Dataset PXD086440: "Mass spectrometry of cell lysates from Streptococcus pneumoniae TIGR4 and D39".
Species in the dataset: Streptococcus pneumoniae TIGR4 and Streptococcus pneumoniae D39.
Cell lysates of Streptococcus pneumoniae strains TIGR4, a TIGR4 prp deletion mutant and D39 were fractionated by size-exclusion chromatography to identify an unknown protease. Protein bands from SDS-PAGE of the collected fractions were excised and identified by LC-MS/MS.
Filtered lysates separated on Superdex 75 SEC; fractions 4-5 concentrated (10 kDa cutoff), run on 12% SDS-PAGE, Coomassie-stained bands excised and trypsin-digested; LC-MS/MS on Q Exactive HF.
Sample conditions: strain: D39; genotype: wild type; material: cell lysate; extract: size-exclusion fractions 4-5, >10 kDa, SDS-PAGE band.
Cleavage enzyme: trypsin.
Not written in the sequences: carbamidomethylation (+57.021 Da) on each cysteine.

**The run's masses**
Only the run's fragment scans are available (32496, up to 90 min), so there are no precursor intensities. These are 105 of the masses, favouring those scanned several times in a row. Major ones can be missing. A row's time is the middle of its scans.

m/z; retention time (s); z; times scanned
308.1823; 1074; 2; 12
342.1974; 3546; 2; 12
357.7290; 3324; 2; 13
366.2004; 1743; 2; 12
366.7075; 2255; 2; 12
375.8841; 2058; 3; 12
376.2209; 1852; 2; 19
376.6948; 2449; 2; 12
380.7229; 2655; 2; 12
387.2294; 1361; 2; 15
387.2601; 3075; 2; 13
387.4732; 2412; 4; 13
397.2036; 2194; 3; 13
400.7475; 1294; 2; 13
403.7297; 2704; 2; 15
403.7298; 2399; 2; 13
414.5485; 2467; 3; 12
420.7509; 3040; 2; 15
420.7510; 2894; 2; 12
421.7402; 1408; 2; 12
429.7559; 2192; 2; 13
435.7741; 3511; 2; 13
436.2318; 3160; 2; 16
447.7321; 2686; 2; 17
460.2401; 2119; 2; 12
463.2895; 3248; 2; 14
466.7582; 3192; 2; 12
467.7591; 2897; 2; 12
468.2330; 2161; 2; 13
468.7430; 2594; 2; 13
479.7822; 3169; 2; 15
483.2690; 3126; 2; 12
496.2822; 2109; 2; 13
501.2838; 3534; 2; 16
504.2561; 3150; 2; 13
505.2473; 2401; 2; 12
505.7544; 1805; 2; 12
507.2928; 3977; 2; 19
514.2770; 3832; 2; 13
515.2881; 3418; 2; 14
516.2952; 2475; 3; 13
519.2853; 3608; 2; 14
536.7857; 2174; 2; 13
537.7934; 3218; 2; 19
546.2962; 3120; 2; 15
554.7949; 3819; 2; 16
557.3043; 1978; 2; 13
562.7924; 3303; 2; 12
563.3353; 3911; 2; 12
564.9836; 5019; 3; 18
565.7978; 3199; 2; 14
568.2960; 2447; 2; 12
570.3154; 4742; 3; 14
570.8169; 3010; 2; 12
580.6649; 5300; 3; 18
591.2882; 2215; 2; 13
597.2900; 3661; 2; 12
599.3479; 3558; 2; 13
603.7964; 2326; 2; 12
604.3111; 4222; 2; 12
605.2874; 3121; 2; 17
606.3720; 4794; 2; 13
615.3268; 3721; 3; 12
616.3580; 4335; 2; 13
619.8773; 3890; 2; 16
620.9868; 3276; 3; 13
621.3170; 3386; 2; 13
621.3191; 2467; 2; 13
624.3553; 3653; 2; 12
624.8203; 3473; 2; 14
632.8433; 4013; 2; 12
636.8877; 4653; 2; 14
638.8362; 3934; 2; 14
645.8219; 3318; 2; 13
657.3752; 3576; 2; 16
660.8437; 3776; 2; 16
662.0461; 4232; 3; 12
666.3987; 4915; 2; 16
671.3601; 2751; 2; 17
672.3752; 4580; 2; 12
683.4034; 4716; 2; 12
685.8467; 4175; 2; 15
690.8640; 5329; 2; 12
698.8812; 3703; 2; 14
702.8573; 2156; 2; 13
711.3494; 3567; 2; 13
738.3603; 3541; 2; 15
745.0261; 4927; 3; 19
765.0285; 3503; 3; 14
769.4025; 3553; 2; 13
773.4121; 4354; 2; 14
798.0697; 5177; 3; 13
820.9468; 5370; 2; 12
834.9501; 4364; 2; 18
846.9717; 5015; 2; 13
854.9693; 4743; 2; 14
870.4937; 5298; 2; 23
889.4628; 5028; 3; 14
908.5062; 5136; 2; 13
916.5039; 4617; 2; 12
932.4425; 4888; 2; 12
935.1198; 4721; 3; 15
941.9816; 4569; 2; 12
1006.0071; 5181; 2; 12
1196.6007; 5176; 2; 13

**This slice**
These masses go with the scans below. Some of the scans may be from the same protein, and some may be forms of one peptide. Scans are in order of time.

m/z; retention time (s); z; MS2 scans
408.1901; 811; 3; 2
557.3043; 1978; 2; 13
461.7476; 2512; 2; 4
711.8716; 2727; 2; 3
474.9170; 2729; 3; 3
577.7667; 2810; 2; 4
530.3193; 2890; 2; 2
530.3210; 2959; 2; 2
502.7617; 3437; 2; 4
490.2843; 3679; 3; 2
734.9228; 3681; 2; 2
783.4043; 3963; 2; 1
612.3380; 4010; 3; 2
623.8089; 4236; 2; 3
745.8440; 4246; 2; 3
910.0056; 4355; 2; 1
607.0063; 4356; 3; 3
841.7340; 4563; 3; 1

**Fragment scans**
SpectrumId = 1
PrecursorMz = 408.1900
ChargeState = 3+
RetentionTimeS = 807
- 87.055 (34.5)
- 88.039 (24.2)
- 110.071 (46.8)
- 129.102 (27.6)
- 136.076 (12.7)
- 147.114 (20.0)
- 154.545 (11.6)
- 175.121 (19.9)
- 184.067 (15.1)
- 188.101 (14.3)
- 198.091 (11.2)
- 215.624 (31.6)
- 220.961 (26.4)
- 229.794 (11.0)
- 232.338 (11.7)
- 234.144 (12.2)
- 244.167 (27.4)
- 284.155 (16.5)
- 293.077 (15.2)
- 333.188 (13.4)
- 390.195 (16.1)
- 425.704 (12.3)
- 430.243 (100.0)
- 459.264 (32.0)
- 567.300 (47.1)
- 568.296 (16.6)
Explained peaks:
y1	175.121
y3	333.188
y4	430.243
y4++	215.624
y5	567.300
y5++	284.155
y7++	390.195
b2-H2O	198.091
a1	87.055
a2	188.101
immonium D	88.039
immonium H	110.071
ID: NTNNPDHPGTR
Confidence: high
Next best: n/a
Protein: Aspartokinase (SPD_0377, A0A0H2ZN74)

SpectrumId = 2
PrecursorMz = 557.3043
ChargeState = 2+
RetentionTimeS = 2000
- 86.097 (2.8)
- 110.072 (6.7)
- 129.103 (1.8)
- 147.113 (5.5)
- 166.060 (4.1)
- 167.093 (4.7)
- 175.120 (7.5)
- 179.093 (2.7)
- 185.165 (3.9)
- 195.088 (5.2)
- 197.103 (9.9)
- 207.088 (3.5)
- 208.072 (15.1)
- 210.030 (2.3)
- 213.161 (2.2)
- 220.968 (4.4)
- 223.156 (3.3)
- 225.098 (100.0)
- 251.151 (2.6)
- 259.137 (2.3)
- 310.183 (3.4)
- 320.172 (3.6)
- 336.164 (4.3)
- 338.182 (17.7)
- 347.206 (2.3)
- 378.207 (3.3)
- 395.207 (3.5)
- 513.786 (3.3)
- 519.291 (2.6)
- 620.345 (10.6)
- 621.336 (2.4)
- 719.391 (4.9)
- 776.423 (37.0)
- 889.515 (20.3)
Explained peaks:
y1	175.120
y3	347.206
y5	519.291
y6	620.345
y7	719.391
y8	776.423
y9	889.515
y10++	513.786
b2	225.098
b3	338.182
b4	395.207
y2-NH3	259.137
b2-H2O	207.088
b3-H2O	320.172
a2	197.103
a3	310.183
internal HI-CO	223.156
internal HI	251.151
immonium L/I	86.097
immonium H	110.072
ID: SHIGVTATATR
Confidence: high
Next best: n/a
Protein: Aspartokinase (SPD_0377, A0A0H2ZN74)

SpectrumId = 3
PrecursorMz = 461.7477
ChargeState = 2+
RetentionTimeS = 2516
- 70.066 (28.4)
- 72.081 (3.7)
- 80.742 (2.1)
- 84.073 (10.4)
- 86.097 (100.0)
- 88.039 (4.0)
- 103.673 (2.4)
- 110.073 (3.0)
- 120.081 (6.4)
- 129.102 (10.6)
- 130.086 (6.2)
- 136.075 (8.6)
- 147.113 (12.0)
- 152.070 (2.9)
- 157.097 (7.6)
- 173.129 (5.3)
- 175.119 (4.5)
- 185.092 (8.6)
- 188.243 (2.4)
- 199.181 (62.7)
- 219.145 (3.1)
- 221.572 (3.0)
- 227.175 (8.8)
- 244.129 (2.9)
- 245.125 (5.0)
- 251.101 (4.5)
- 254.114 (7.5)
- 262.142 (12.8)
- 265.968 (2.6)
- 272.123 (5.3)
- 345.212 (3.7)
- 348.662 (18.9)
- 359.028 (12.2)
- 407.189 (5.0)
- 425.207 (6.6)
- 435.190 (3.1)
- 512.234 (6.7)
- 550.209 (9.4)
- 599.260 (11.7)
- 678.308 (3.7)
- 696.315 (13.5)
Explained peaks:
y1	147.113
y2	262.142
y3	425.207
y4	512.234
y5	599.260
y6	696.315
y6++	348.662
b2	227.175
y1-H2O	129.102
y1-NH3	130.086
y2-H2O	244.129
y3-H2O	407.189
y6-H2O	678.308
a2	199.181
internal PS-CO	157.097
internal PS	185.092
internal SY	251.101
internal PSS-H2O	254.114
internal PSS	272.123
internal PSSY	435.190
internal PSSYD	550.209
immonium P	70.066
immonium L/I	86.097
immonium D	88.039
immonium Y	136.075
ID: IIPSSYDK
Confidence: high
Next best: n/a
Protein: Aspartokinase (SPD_0377, A0A0H2ZN74)

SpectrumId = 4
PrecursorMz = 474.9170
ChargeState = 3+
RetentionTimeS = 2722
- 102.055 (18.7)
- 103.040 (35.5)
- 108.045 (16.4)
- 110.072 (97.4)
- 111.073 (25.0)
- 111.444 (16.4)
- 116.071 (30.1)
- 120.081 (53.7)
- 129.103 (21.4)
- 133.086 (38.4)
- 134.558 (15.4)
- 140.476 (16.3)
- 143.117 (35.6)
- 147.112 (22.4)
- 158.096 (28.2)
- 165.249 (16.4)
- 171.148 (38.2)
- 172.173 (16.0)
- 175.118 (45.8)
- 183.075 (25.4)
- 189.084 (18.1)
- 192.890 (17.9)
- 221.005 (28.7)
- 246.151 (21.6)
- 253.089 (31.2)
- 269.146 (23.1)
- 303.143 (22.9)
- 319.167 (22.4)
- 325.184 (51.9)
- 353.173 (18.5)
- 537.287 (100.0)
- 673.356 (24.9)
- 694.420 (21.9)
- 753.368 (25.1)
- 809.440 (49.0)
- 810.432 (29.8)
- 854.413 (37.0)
Explained peaks:
y1	175.118
y5	537.287
y5++	269.146
y7	753.368
y8	854.413
b2-H2O	183.075
a1	102.055
immonium H	110.072
ID: EAGIVVTSEPGHAR
Confidence: fairly high
Next best: n/a
Protein: Aspartokinase (SPD_0377, A0A0H2ZN74)

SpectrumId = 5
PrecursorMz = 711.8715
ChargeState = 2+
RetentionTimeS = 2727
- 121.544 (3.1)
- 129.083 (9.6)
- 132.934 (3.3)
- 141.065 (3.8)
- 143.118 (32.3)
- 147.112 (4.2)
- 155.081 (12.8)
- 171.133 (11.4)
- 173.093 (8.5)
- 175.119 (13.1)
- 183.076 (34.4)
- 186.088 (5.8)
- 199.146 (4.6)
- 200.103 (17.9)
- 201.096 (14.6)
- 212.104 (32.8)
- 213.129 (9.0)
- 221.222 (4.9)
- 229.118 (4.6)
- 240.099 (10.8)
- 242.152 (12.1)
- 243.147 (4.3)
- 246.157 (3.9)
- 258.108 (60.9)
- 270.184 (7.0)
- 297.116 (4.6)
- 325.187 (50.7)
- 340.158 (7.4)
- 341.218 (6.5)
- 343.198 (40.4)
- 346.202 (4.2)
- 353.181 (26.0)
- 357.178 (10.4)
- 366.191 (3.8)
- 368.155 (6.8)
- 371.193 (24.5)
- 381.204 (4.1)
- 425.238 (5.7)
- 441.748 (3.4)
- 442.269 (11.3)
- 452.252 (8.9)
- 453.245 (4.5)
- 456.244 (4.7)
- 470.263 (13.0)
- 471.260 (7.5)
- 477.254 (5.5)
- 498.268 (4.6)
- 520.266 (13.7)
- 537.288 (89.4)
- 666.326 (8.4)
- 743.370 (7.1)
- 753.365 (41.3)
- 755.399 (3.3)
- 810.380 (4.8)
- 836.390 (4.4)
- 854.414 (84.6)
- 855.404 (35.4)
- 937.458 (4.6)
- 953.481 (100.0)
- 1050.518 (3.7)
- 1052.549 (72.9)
Same neutral mass as scan 4, at another charge and at about the same time. Recurring here: that scan's y1, y5, y7 and y8.
Explained peaks:
y1	175.119
y2	246.157
y5	537.288
y6	666.326
y7	753.365
y8	854.414
y9	953.481
y10	1052.549
b3	258.108
b4	371.193
b5	470.263
y3-NH3	366.191
y5-NH3	520.266
b2-H2O	183.076
b3-H2O	240.099
b4-H2O	353.181
b5-H2O	452.252
a2	173.093
a4	343.198
a5	442.269
internal PG	155.081
internal VV	199.146
internal AGI	242.152
internal GIV	270.184
internal AGIV	341.218
ID: EAGIVVTSEPGHAR
Confidence: high
Next best: n/a
Protein: Aspartokinase (SPD_0377, A0A0H2ZN74)

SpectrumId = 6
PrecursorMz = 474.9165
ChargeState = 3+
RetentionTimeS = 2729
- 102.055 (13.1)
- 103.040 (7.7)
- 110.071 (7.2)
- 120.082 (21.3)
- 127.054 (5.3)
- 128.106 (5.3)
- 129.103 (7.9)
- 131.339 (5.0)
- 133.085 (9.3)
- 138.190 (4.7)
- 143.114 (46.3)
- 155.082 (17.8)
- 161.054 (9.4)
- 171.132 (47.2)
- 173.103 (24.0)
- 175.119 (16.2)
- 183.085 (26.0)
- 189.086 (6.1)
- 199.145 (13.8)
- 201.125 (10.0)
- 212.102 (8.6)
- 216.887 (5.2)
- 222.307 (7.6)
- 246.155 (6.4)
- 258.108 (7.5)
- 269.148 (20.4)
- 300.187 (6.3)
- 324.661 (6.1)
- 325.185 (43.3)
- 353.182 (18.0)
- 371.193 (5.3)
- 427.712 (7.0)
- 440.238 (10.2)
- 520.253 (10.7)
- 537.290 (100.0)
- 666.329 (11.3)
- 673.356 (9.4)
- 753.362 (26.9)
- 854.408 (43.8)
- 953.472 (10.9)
Same neutral mass as scan 5, at another charge and at about the same time. Recurring here: scan 5's b4, y1, y2, y5, y6, y7, y8 and y9.
Explained peaks:
y1	175.119
y2	246.155
y4	440.238
y5	537.290
y5++	269.148
y6	666.329
y7	753.362
y8	854.408
y8++	427.712
y9	953.472
b3	258.108
b4	371.193
y6-H2O++	324.661
b4-H2O	353.182
a1	102.055
internal PG	155.082
internal TS	189.086
internal VV	199.145
internal VT	201.125
immonium H	110.071
ID: EAGIVVTSEPGHAR
Confidence: high
Next best: n/a
Protein: Aspartokinase (SPD_0377, A0A0H2ZN74)

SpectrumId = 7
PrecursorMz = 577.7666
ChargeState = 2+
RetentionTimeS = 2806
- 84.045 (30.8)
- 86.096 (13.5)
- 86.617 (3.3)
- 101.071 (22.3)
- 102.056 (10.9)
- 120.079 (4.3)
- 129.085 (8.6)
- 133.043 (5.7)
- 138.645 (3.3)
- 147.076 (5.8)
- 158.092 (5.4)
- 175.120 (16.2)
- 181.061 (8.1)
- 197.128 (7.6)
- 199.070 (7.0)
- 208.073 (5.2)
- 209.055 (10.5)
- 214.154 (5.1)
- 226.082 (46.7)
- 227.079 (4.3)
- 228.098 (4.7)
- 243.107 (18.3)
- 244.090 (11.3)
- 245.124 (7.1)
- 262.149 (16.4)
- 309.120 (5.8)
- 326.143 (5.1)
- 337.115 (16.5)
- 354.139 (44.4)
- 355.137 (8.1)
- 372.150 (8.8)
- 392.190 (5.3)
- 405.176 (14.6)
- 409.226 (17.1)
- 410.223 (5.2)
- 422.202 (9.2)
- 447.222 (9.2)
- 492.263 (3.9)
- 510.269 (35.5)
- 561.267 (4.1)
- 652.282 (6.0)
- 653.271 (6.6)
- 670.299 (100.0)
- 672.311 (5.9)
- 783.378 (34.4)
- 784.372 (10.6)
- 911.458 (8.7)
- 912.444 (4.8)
Explained peaks:
y1	175.120
y2	262.149
y3	409.226
y4	510.269
y5	670.299
y6	783.378
y6++	392.190
y7	911.458
b2	244.090
b3	372.150
y1-NH3	158.092
y2-NH3	245.124
y4-H2O	492.263
y5-H2O	652.282
y5-NH3	653.271
y7-H2O++	447.222
b2-H2O	226.082
b3-H2O	354.139
a1	102.056
internal NQ	243.107
immonium E-H2O	84.045
immonium L/I	86.096
immonium Q	101.071
immonium F	120.079
immonium C(cam)	133.043
ID: ENQICTFSR
Confidence: high
Next best: n/a
Protein: Aspartokinase (SPD_0377, A0A0H2ZN74)

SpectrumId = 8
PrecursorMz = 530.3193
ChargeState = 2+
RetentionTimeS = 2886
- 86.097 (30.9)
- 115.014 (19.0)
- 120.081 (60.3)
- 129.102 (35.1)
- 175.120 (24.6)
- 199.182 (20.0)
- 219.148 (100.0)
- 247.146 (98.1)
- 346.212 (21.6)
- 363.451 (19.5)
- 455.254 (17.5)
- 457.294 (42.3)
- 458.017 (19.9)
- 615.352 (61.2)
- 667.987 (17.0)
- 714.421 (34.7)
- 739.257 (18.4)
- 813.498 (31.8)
Explained peaks:
y1	175.120
y4	457.294
y6	615.352
y7	714.421
y8	813.498
b2	247.146
b3	346.212
a2	219.148
immonium F	120.081
ID: FVVVSAPGKR
Confidence: high
Next best: n/a
Protein: Aspartokinase (SPD_0377, A0A0H2ZN74)

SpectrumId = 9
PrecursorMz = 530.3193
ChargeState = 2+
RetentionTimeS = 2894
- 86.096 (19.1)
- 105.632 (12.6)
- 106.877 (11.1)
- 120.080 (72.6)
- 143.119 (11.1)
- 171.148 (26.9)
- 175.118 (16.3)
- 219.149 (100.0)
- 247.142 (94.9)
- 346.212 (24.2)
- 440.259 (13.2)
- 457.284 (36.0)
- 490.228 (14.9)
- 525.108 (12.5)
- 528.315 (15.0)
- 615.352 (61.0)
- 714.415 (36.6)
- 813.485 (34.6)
Same precursor as scan 8 and at about the same time. The peaks in common include scan 8's b2, b3, y1, y4, y6, y7 and y8.
Explained peaks:
y1	175.118
y4	457.284
y5	528.315
y6	615.352
y7	714.415
y8	813.485
b2	247.142
b3	346.212
y4-NH3	440.259
a2	219.149
immonium F	120.080
ID: FVVVSAPGKR
Confidence: high
Next best: n/a
Protein: Aspartokinase (SPD_0377, A0A0H2ZN74)

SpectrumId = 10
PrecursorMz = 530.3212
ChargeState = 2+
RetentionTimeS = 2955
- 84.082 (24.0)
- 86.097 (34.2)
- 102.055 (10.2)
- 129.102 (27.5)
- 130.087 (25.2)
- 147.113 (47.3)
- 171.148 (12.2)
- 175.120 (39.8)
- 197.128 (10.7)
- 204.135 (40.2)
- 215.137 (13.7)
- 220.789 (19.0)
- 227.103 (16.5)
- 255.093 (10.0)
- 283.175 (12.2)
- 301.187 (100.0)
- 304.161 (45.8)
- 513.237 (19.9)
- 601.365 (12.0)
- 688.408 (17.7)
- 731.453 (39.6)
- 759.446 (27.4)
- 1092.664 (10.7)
Explained peaks:
y1	147.113
y2	204.135
y3	301.187
b6	688.408
b7	759.446
y1-H2O	129.102
y1-NH3	130.087
y3-H2O	283.175
a7	731.453
immonium K-NH3	84.082
ID: RFVVVSAPGK
Confidence: fairly high
Next best: n/a
Protein: Aspartokinase (SPD_0377, A0A0H2ZN74)

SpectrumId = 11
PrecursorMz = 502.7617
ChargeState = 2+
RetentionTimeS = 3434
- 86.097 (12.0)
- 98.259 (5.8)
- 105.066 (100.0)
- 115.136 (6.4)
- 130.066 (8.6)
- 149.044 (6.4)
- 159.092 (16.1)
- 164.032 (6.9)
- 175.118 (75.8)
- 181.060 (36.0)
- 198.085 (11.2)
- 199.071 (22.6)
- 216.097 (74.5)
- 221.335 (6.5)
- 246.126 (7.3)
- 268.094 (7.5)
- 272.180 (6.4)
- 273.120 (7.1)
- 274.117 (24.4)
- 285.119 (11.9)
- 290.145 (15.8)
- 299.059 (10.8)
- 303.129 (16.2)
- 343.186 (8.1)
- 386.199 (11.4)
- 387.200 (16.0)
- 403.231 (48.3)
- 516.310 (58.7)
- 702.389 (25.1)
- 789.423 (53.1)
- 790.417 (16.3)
Explained peaks:
y1	175.118
y2	290.145
y3	403.231
y4	516.310
y5	702.389
y6	789.423
b2	216.097
b3	303.129
y2-NH3	273.120
y3-NH3	386.199
y5-NH3++	343.186
b2-H2O	198.085
b2-NH3	199.071
b3-H2O	285.119
internal SW	274.117
internal SWI	387.200
immonium L/I	86.097
immonium W	159.092
ID: SQSWIIDR
Confidence: high
Next best: n/a
Protein: Aspartokinase (SPD_0377, A0A0H2ZN74)

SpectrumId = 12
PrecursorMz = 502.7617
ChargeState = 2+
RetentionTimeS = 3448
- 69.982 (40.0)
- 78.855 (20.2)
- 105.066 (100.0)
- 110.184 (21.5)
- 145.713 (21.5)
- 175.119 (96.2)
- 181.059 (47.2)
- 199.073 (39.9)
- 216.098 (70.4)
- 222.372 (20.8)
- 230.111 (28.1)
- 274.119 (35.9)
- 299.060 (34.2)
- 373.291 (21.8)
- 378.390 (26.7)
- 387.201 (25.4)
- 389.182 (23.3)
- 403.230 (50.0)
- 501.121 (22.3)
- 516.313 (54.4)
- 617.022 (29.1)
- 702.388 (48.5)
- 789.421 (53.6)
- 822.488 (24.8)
The same precursor as scan 11 and at about the same time. The peaks in common include scan 11's b2, y1, y3, y4, y5 and y6.
Explained peaks:
y1	175.119
y3	403.230
y4	516.313
y5	702.388
y6	789.421
b2	216.098
b2-NH3	199.073
internal SW	274.119
internal SWI	387.201
ID: SQSWIIDR
Confidence: high
Next best: n/a
Protein: Aspartokinase (SPD_0377, A0A0H2ZN74)

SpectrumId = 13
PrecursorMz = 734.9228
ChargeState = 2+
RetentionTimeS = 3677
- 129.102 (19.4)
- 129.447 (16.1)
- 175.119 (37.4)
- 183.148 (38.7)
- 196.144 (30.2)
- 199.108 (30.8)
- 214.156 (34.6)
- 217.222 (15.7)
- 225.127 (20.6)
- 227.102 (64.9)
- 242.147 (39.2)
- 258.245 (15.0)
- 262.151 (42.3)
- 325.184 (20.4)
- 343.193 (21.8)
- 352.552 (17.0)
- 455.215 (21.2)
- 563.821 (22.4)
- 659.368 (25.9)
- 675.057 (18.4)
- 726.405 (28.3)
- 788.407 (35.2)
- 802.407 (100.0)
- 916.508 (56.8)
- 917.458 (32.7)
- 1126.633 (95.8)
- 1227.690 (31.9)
Explained peaks:
y1	175.119
y5	659.368
y6	788.407
y7	916.508
y9	1126.633
y9++	563.821
y10	1227.690
b2	242.147
b3	343.193
b2-NH3	225.127
b3-H2O	325.184
a2	214.156
prec-NH3++	726.405
ID: QLTPIKEEEILR
Confidence: high
Next best: n/a
Protein: Aspartokinase (SPD_0377, A0A0H2ZN74)

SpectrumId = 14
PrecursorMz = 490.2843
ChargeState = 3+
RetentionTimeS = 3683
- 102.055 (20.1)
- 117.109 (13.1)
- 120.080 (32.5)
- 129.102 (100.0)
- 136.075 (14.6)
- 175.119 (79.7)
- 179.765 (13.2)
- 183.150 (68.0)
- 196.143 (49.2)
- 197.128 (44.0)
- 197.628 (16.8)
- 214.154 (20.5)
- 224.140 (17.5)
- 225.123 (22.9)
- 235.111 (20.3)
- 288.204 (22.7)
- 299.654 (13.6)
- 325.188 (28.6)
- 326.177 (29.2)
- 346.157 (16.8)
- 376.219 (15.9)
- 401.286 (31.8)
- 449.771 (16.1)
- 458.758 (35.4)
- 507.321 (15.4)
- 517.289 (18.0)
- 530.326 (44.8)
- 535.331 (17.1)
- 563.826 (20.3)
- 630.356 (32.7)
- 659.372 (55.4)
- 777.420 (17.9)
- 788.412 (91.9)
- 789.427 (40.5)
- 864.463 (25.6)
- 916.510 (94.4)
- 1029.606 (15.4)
The same neutral mass as scan 13, at another charge and at about the same time. Recurring here: scan 13's y1, y5, y6, y7 and y9++.
Explained peaks:
y1	175.119
y2	288.204
y3	401.286
y4	530.326
y5	659.372
y6	788.412
y7	916.510
y7++	458.758
y9++	563.826
y9+++	376.219
b2-H2O	224.140
b2-NH3	225.123
b3-H2O	325.188
a2	214.154
immonium E	102.055
ID: QLTPIKEEEILR
Confidence: high
Next best: n/a
Protein: Aspartokinase (SPD_0377, A0A0H2ZN74)

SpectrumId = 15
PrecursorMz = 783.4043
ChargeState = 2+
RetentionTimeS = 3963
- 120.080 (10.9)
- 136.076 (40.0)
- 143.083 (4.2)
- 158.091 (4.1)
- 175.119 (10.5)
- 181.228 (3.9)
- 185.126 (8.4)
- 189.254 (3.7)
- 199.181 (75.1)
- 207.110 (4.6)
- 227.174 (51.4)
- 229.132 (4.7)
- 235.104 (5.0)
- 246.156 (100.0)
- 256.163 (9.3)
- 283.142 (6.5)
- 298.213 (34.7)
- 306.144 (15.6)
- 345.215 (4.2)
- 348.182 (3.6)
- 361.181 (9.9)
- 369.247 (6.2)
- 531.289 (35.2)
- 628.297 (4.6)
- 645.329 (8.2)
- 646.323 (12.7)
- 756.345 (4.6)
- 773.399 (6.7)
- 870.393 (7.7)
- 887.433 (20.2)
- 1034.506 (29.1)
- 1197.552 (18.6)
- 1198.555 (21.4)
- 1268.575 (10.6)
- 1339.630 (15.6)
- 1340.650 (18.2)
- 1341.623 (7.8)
Explained peaks:
y1	175.119
y2	246.156
y3	361.181
y5	531.289
y6	645.329
y7	773.399
y8	887.433
y9	1034.506
y10	1197.552
y12	1339.630
b2	227.174
b3	298.213
b4	369.247
y1-NH3	158.091
y2-NH3	229.132
y6-NH3	628.297
y8-NH3	870.393
a2	199.181
internal IA	185.126
internal IAA	256.163
internal AAY	306.144
immonium F	120.080
immonium Y	136.076
y10 iso1	1198.555
ID: LIAAYFNQNGIDAR
Confidence: high
Next best: n/a
Protein: Aspartokinase (SPD_0377, A0A0H2ZN74)

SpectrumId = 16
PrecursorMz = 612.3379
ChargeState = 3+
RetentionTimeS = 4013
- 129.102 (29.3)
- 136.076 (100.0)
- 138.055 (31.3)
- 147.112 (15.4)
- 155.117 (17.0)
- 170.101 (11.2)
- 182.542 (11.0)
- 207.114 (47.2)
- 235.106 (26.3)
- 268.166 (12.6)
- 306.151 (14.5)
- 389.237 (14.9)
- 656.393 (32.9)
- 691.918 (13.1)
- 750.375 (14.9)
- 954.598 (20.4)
Explained peaks:
y1	147.112
y3	389.237
y6	656.393
y9	954.598
y13++	691.918
b2	235.106
y1-H2O	129.102
a2	207.114
internal PAV	268.166
immonium Y	136.076
ID: YAAM[Oxidation]VSELGLKPAVLEK
Confidence: fairly high
Next best: n/a
Protein: Aspartokinase (SPD_0377, A0A0H2ZN74)

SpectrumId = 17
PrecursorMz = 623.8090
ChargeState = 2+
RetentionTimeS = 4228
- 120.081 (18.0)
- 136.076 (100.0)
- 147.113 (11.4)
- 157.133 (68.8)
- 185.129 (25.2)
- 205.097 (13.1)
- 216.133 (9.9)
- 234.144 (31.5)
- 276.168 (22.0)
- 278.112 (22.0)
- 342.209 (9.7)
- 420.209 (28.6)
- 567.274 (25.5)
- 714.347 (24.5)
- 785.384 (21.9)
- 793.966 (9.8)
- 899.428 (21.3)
Explained peaks:
y1	147.113
y2	234.144
y4	420.209
y5	567.274
y6	714.347
y7	785.384
y8	899.428
b2	185.129
y2-H2O	216.133
a2	157.133
internal FG	205.097
internal YN	278.112
immonium F	120.081
immonium Y	136.076
ID: ALYNAFFGESK
Confidence: high
Next best: n/a
Protein: Aspartokinase (SPD_0377, A0A0H2ZN74)

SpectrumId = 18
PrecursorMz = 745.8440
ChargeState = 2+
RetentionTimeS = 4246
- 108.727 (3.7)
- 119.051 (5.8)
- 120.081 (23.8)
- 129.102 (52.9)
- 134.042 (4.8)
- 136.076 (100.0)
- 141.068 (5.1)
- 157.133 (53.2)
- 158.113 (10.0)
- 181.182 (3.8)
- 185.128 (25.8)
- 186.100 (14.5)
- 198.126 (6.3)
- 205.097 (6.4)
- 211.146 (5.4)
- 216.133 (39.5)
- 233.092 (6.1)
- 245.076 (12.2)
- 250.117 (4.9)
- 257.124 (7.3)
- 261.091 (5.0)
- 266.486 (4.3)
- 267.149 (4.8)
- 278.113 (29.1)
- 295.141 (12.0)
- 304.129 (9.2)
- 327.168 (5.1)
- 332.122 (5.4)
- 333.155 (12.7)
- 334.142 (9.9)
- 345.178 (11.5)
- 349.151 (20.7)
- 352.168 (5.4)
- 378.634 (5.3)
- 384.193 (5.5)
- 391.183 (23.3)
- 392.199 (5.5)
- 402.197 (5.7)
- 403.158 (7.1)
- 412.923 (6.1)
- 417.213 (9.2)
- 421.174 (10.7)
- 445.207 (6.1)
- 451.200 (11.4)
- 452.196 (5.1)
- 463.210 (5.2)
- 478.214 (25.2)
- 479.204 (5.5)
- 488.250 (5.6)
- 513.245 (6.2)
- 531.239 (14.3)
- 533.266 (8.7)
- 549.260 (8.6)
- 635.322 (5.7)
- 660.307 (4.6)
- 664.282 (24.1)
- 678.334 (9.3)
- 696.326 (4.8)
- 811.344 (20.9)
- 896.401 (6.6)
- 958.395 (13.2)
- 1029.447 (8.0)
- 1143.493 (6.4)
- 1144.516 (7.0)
Relative to scan 17, the neutral mass is about 244.07 Da heavier. The peaks in common include scan 17's b2. Moved by the same mass: scan 17's y1 to 391.183 (y3 here), y2 to 478.214 (y4 here), y4 to 664.282 (y6 here), y5 to 811.344 (y7 here), y7 to 1029.447 (y9 here).
Explained peaks:
y1	134.042
y3	391.183
y4	478.214
y6	664.282
y7	811.344
y9	1029.447
y10	1143.493
b2	185.128
b5	533.266
y2-H2O	245.076
b4-NH3	445.207
a2	157.133
internal FG	205.097
internal SK	216.133
internal YN-CO	250.117
internal FF-CO	267.149
internal YN	278.113
internal FF	295.141
internal ESK-H2O	327.168
internal NAF	333.155
internal FGE	334.142
internal ESK	345.178
internal YNA	349.151
internal FFG	352.168
internal GESK	402.197
internal FGES	421.174
immonium F	120.081
immonium Y	136.076
ID: ALYNAFFGESKED
Confidence: high
Next best: n/a
Protein: Aspartokinase (SPD_0377, A0A0H2ZN74)

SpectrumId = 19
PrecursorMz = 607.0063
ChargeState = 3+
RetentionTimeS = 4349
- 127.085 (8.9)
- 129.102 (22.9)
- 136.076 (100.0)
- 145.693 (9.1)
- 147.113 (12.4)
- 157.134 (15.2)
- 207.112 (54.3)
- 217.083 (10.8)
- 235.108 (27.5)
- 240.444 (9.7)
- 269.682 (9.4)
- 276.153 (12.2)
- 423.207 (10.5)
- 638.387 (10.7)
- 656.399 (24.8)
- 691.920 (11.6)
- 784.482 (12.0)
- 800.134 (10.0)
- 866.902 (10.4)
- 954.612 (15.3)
Relative to scan 16, this peptide measures about 15.99 Da lighter. The peaks in common include scan 16's b2, y1, y6, y9 and y13++.
Explained peaks:
y1	147.113
y2	276.153
y6	656.399
y7	784.482
y9	954.612
y13++	691.920
b2	235.108
y1-H2O	129.102
y6-H2O	638.387
a2	207.112
internal SE	217.083
immonium Y	136.076
ID: YAAMVSELGLKPAVLEK
Confidence: fairly high
Next best: n/a
Protein: Aspartokinase (SPD_0377, A0A0H2ZN74)

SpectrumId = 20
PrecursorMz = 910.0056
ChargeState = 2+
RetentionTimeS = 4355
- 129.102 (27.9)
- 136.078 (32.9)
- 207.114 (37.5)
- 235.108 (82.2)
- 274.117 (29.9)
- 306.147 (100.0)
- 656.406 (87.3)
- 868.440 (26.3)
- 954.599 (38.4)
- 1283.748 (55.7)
The same neutral mass as scan 19, at another charge and at about the same time. Shared peaks include scan 19's b2, y6 and y9.
Explained peaks:
y6	656.406
y9	954.599
y12	1283.748
b2	235.108
b3	306.147
y1-H2O	129.102
a2	207.114
immonium Y	136.078
ID: YAAMVSELGLKPAVLEK
Confidence: fairly high
Next best: n/a
Protein: Aspartokinase (SPD_0377, A0A0H2ZN74)

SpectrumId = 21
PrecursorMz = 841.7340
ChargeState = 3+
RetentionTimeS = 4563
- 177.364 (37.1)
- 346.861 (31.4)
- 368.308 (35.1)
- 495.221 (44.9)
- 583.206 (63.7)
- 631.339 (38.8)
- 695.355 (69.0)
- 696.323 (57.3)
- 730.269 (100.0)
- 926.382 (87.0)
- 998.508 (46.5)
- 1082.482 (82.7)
Explained peaks:
y4	495.221
y9	998.508
b5	583.206
b6	730.269
b8	926.382
b10	1082.482
y6-CH4SO	631.339
ID: HSNDEFPVVGIAGDSGFVSINM[Oxidation]SK
Confidence: fairly high
Next best: n/a
Protein: Aspartokinase (SPD_0377, A0A0H2ZN74)

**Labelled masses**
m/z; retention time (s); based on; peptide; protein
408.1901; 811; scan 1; NTNNPDHPGTR; Aspartokinase (A0A0H2ZN74)
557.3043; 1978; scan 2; SHIGVTATATR; Aspartokinase (A0A0H2ZN74)
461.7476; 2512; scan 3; IIPSSYDK; Aspartokinase (A0A0H2ZN74)
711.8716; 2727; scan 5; EAGIVVTSEPGHAR; Aspartokinase (A0A0H2ZN74)
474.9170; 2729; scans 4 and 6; EAGIVVTSEPGHAR; Aspartokinase (A0A0H2ZN74)
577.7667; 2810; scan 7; ENQICTFSR; Aspartokinase (A0A0H2ZN74)
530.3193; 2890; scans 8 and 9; FVVVSAPGKR; Aspartokinase (A0A0H2ZN74)
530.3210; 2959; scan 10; RFVVVSAPGK; Aspartokinase (A0A0H2ZN74)
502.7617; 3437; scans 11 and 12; SQSWIIDR; Aspartokinase (A0A0H2ZN74)
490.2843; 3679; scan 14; QLTPIKEEEILR; Aspartokinase (A0A0H2ZN74)
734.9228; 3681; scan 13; QLTPIKEEEILR; Aspartokinase (A0A0H2ZN74)
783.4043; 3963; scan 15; LIAAYFNQNGIDAR; Aspartokinase (A0A0H2ZN74)
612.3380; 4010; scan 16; YAAM[Oxidation]VSELGLKPAVLEK; Aspartokinase (A0A0H2ZN74)
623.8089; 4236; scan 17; ALYNAFFGESK; Aspartokinase (A0A0H2ZN74)
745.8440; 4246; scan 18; ALYNAFFGESKED; Aspartokinase (A0A0H2ZN74)
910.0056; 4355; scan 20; YAAMVSELGLKPAVLEK; Aspartokinase (A0A0H2ZN74)
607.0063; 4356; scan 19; YAAMVSELGLKPAVLEK; Aspartokinase (A0A0H2ZN74)
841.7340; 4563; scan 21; HSNDEFPVVGIAGDSGFVSINM[Oxidation]SK; Aspartokinase (A0A0H2ZN74)

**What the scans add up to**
- Scans 1, 2, 3, 4, 5, 6, 7, 8, 9, 10, 11, 12, 13, 14, 15, 16, 17, 18, 19, 20 and 21: 14 peptides of Aspartokinase (SPD_0377, A0A0H2ZN74). These scans cover residues 31-41, 68-92, 126-139, 145-166, 188-196, 276-286, 291-314, 356-367, 396-406 and 442-454 of its 454 residues.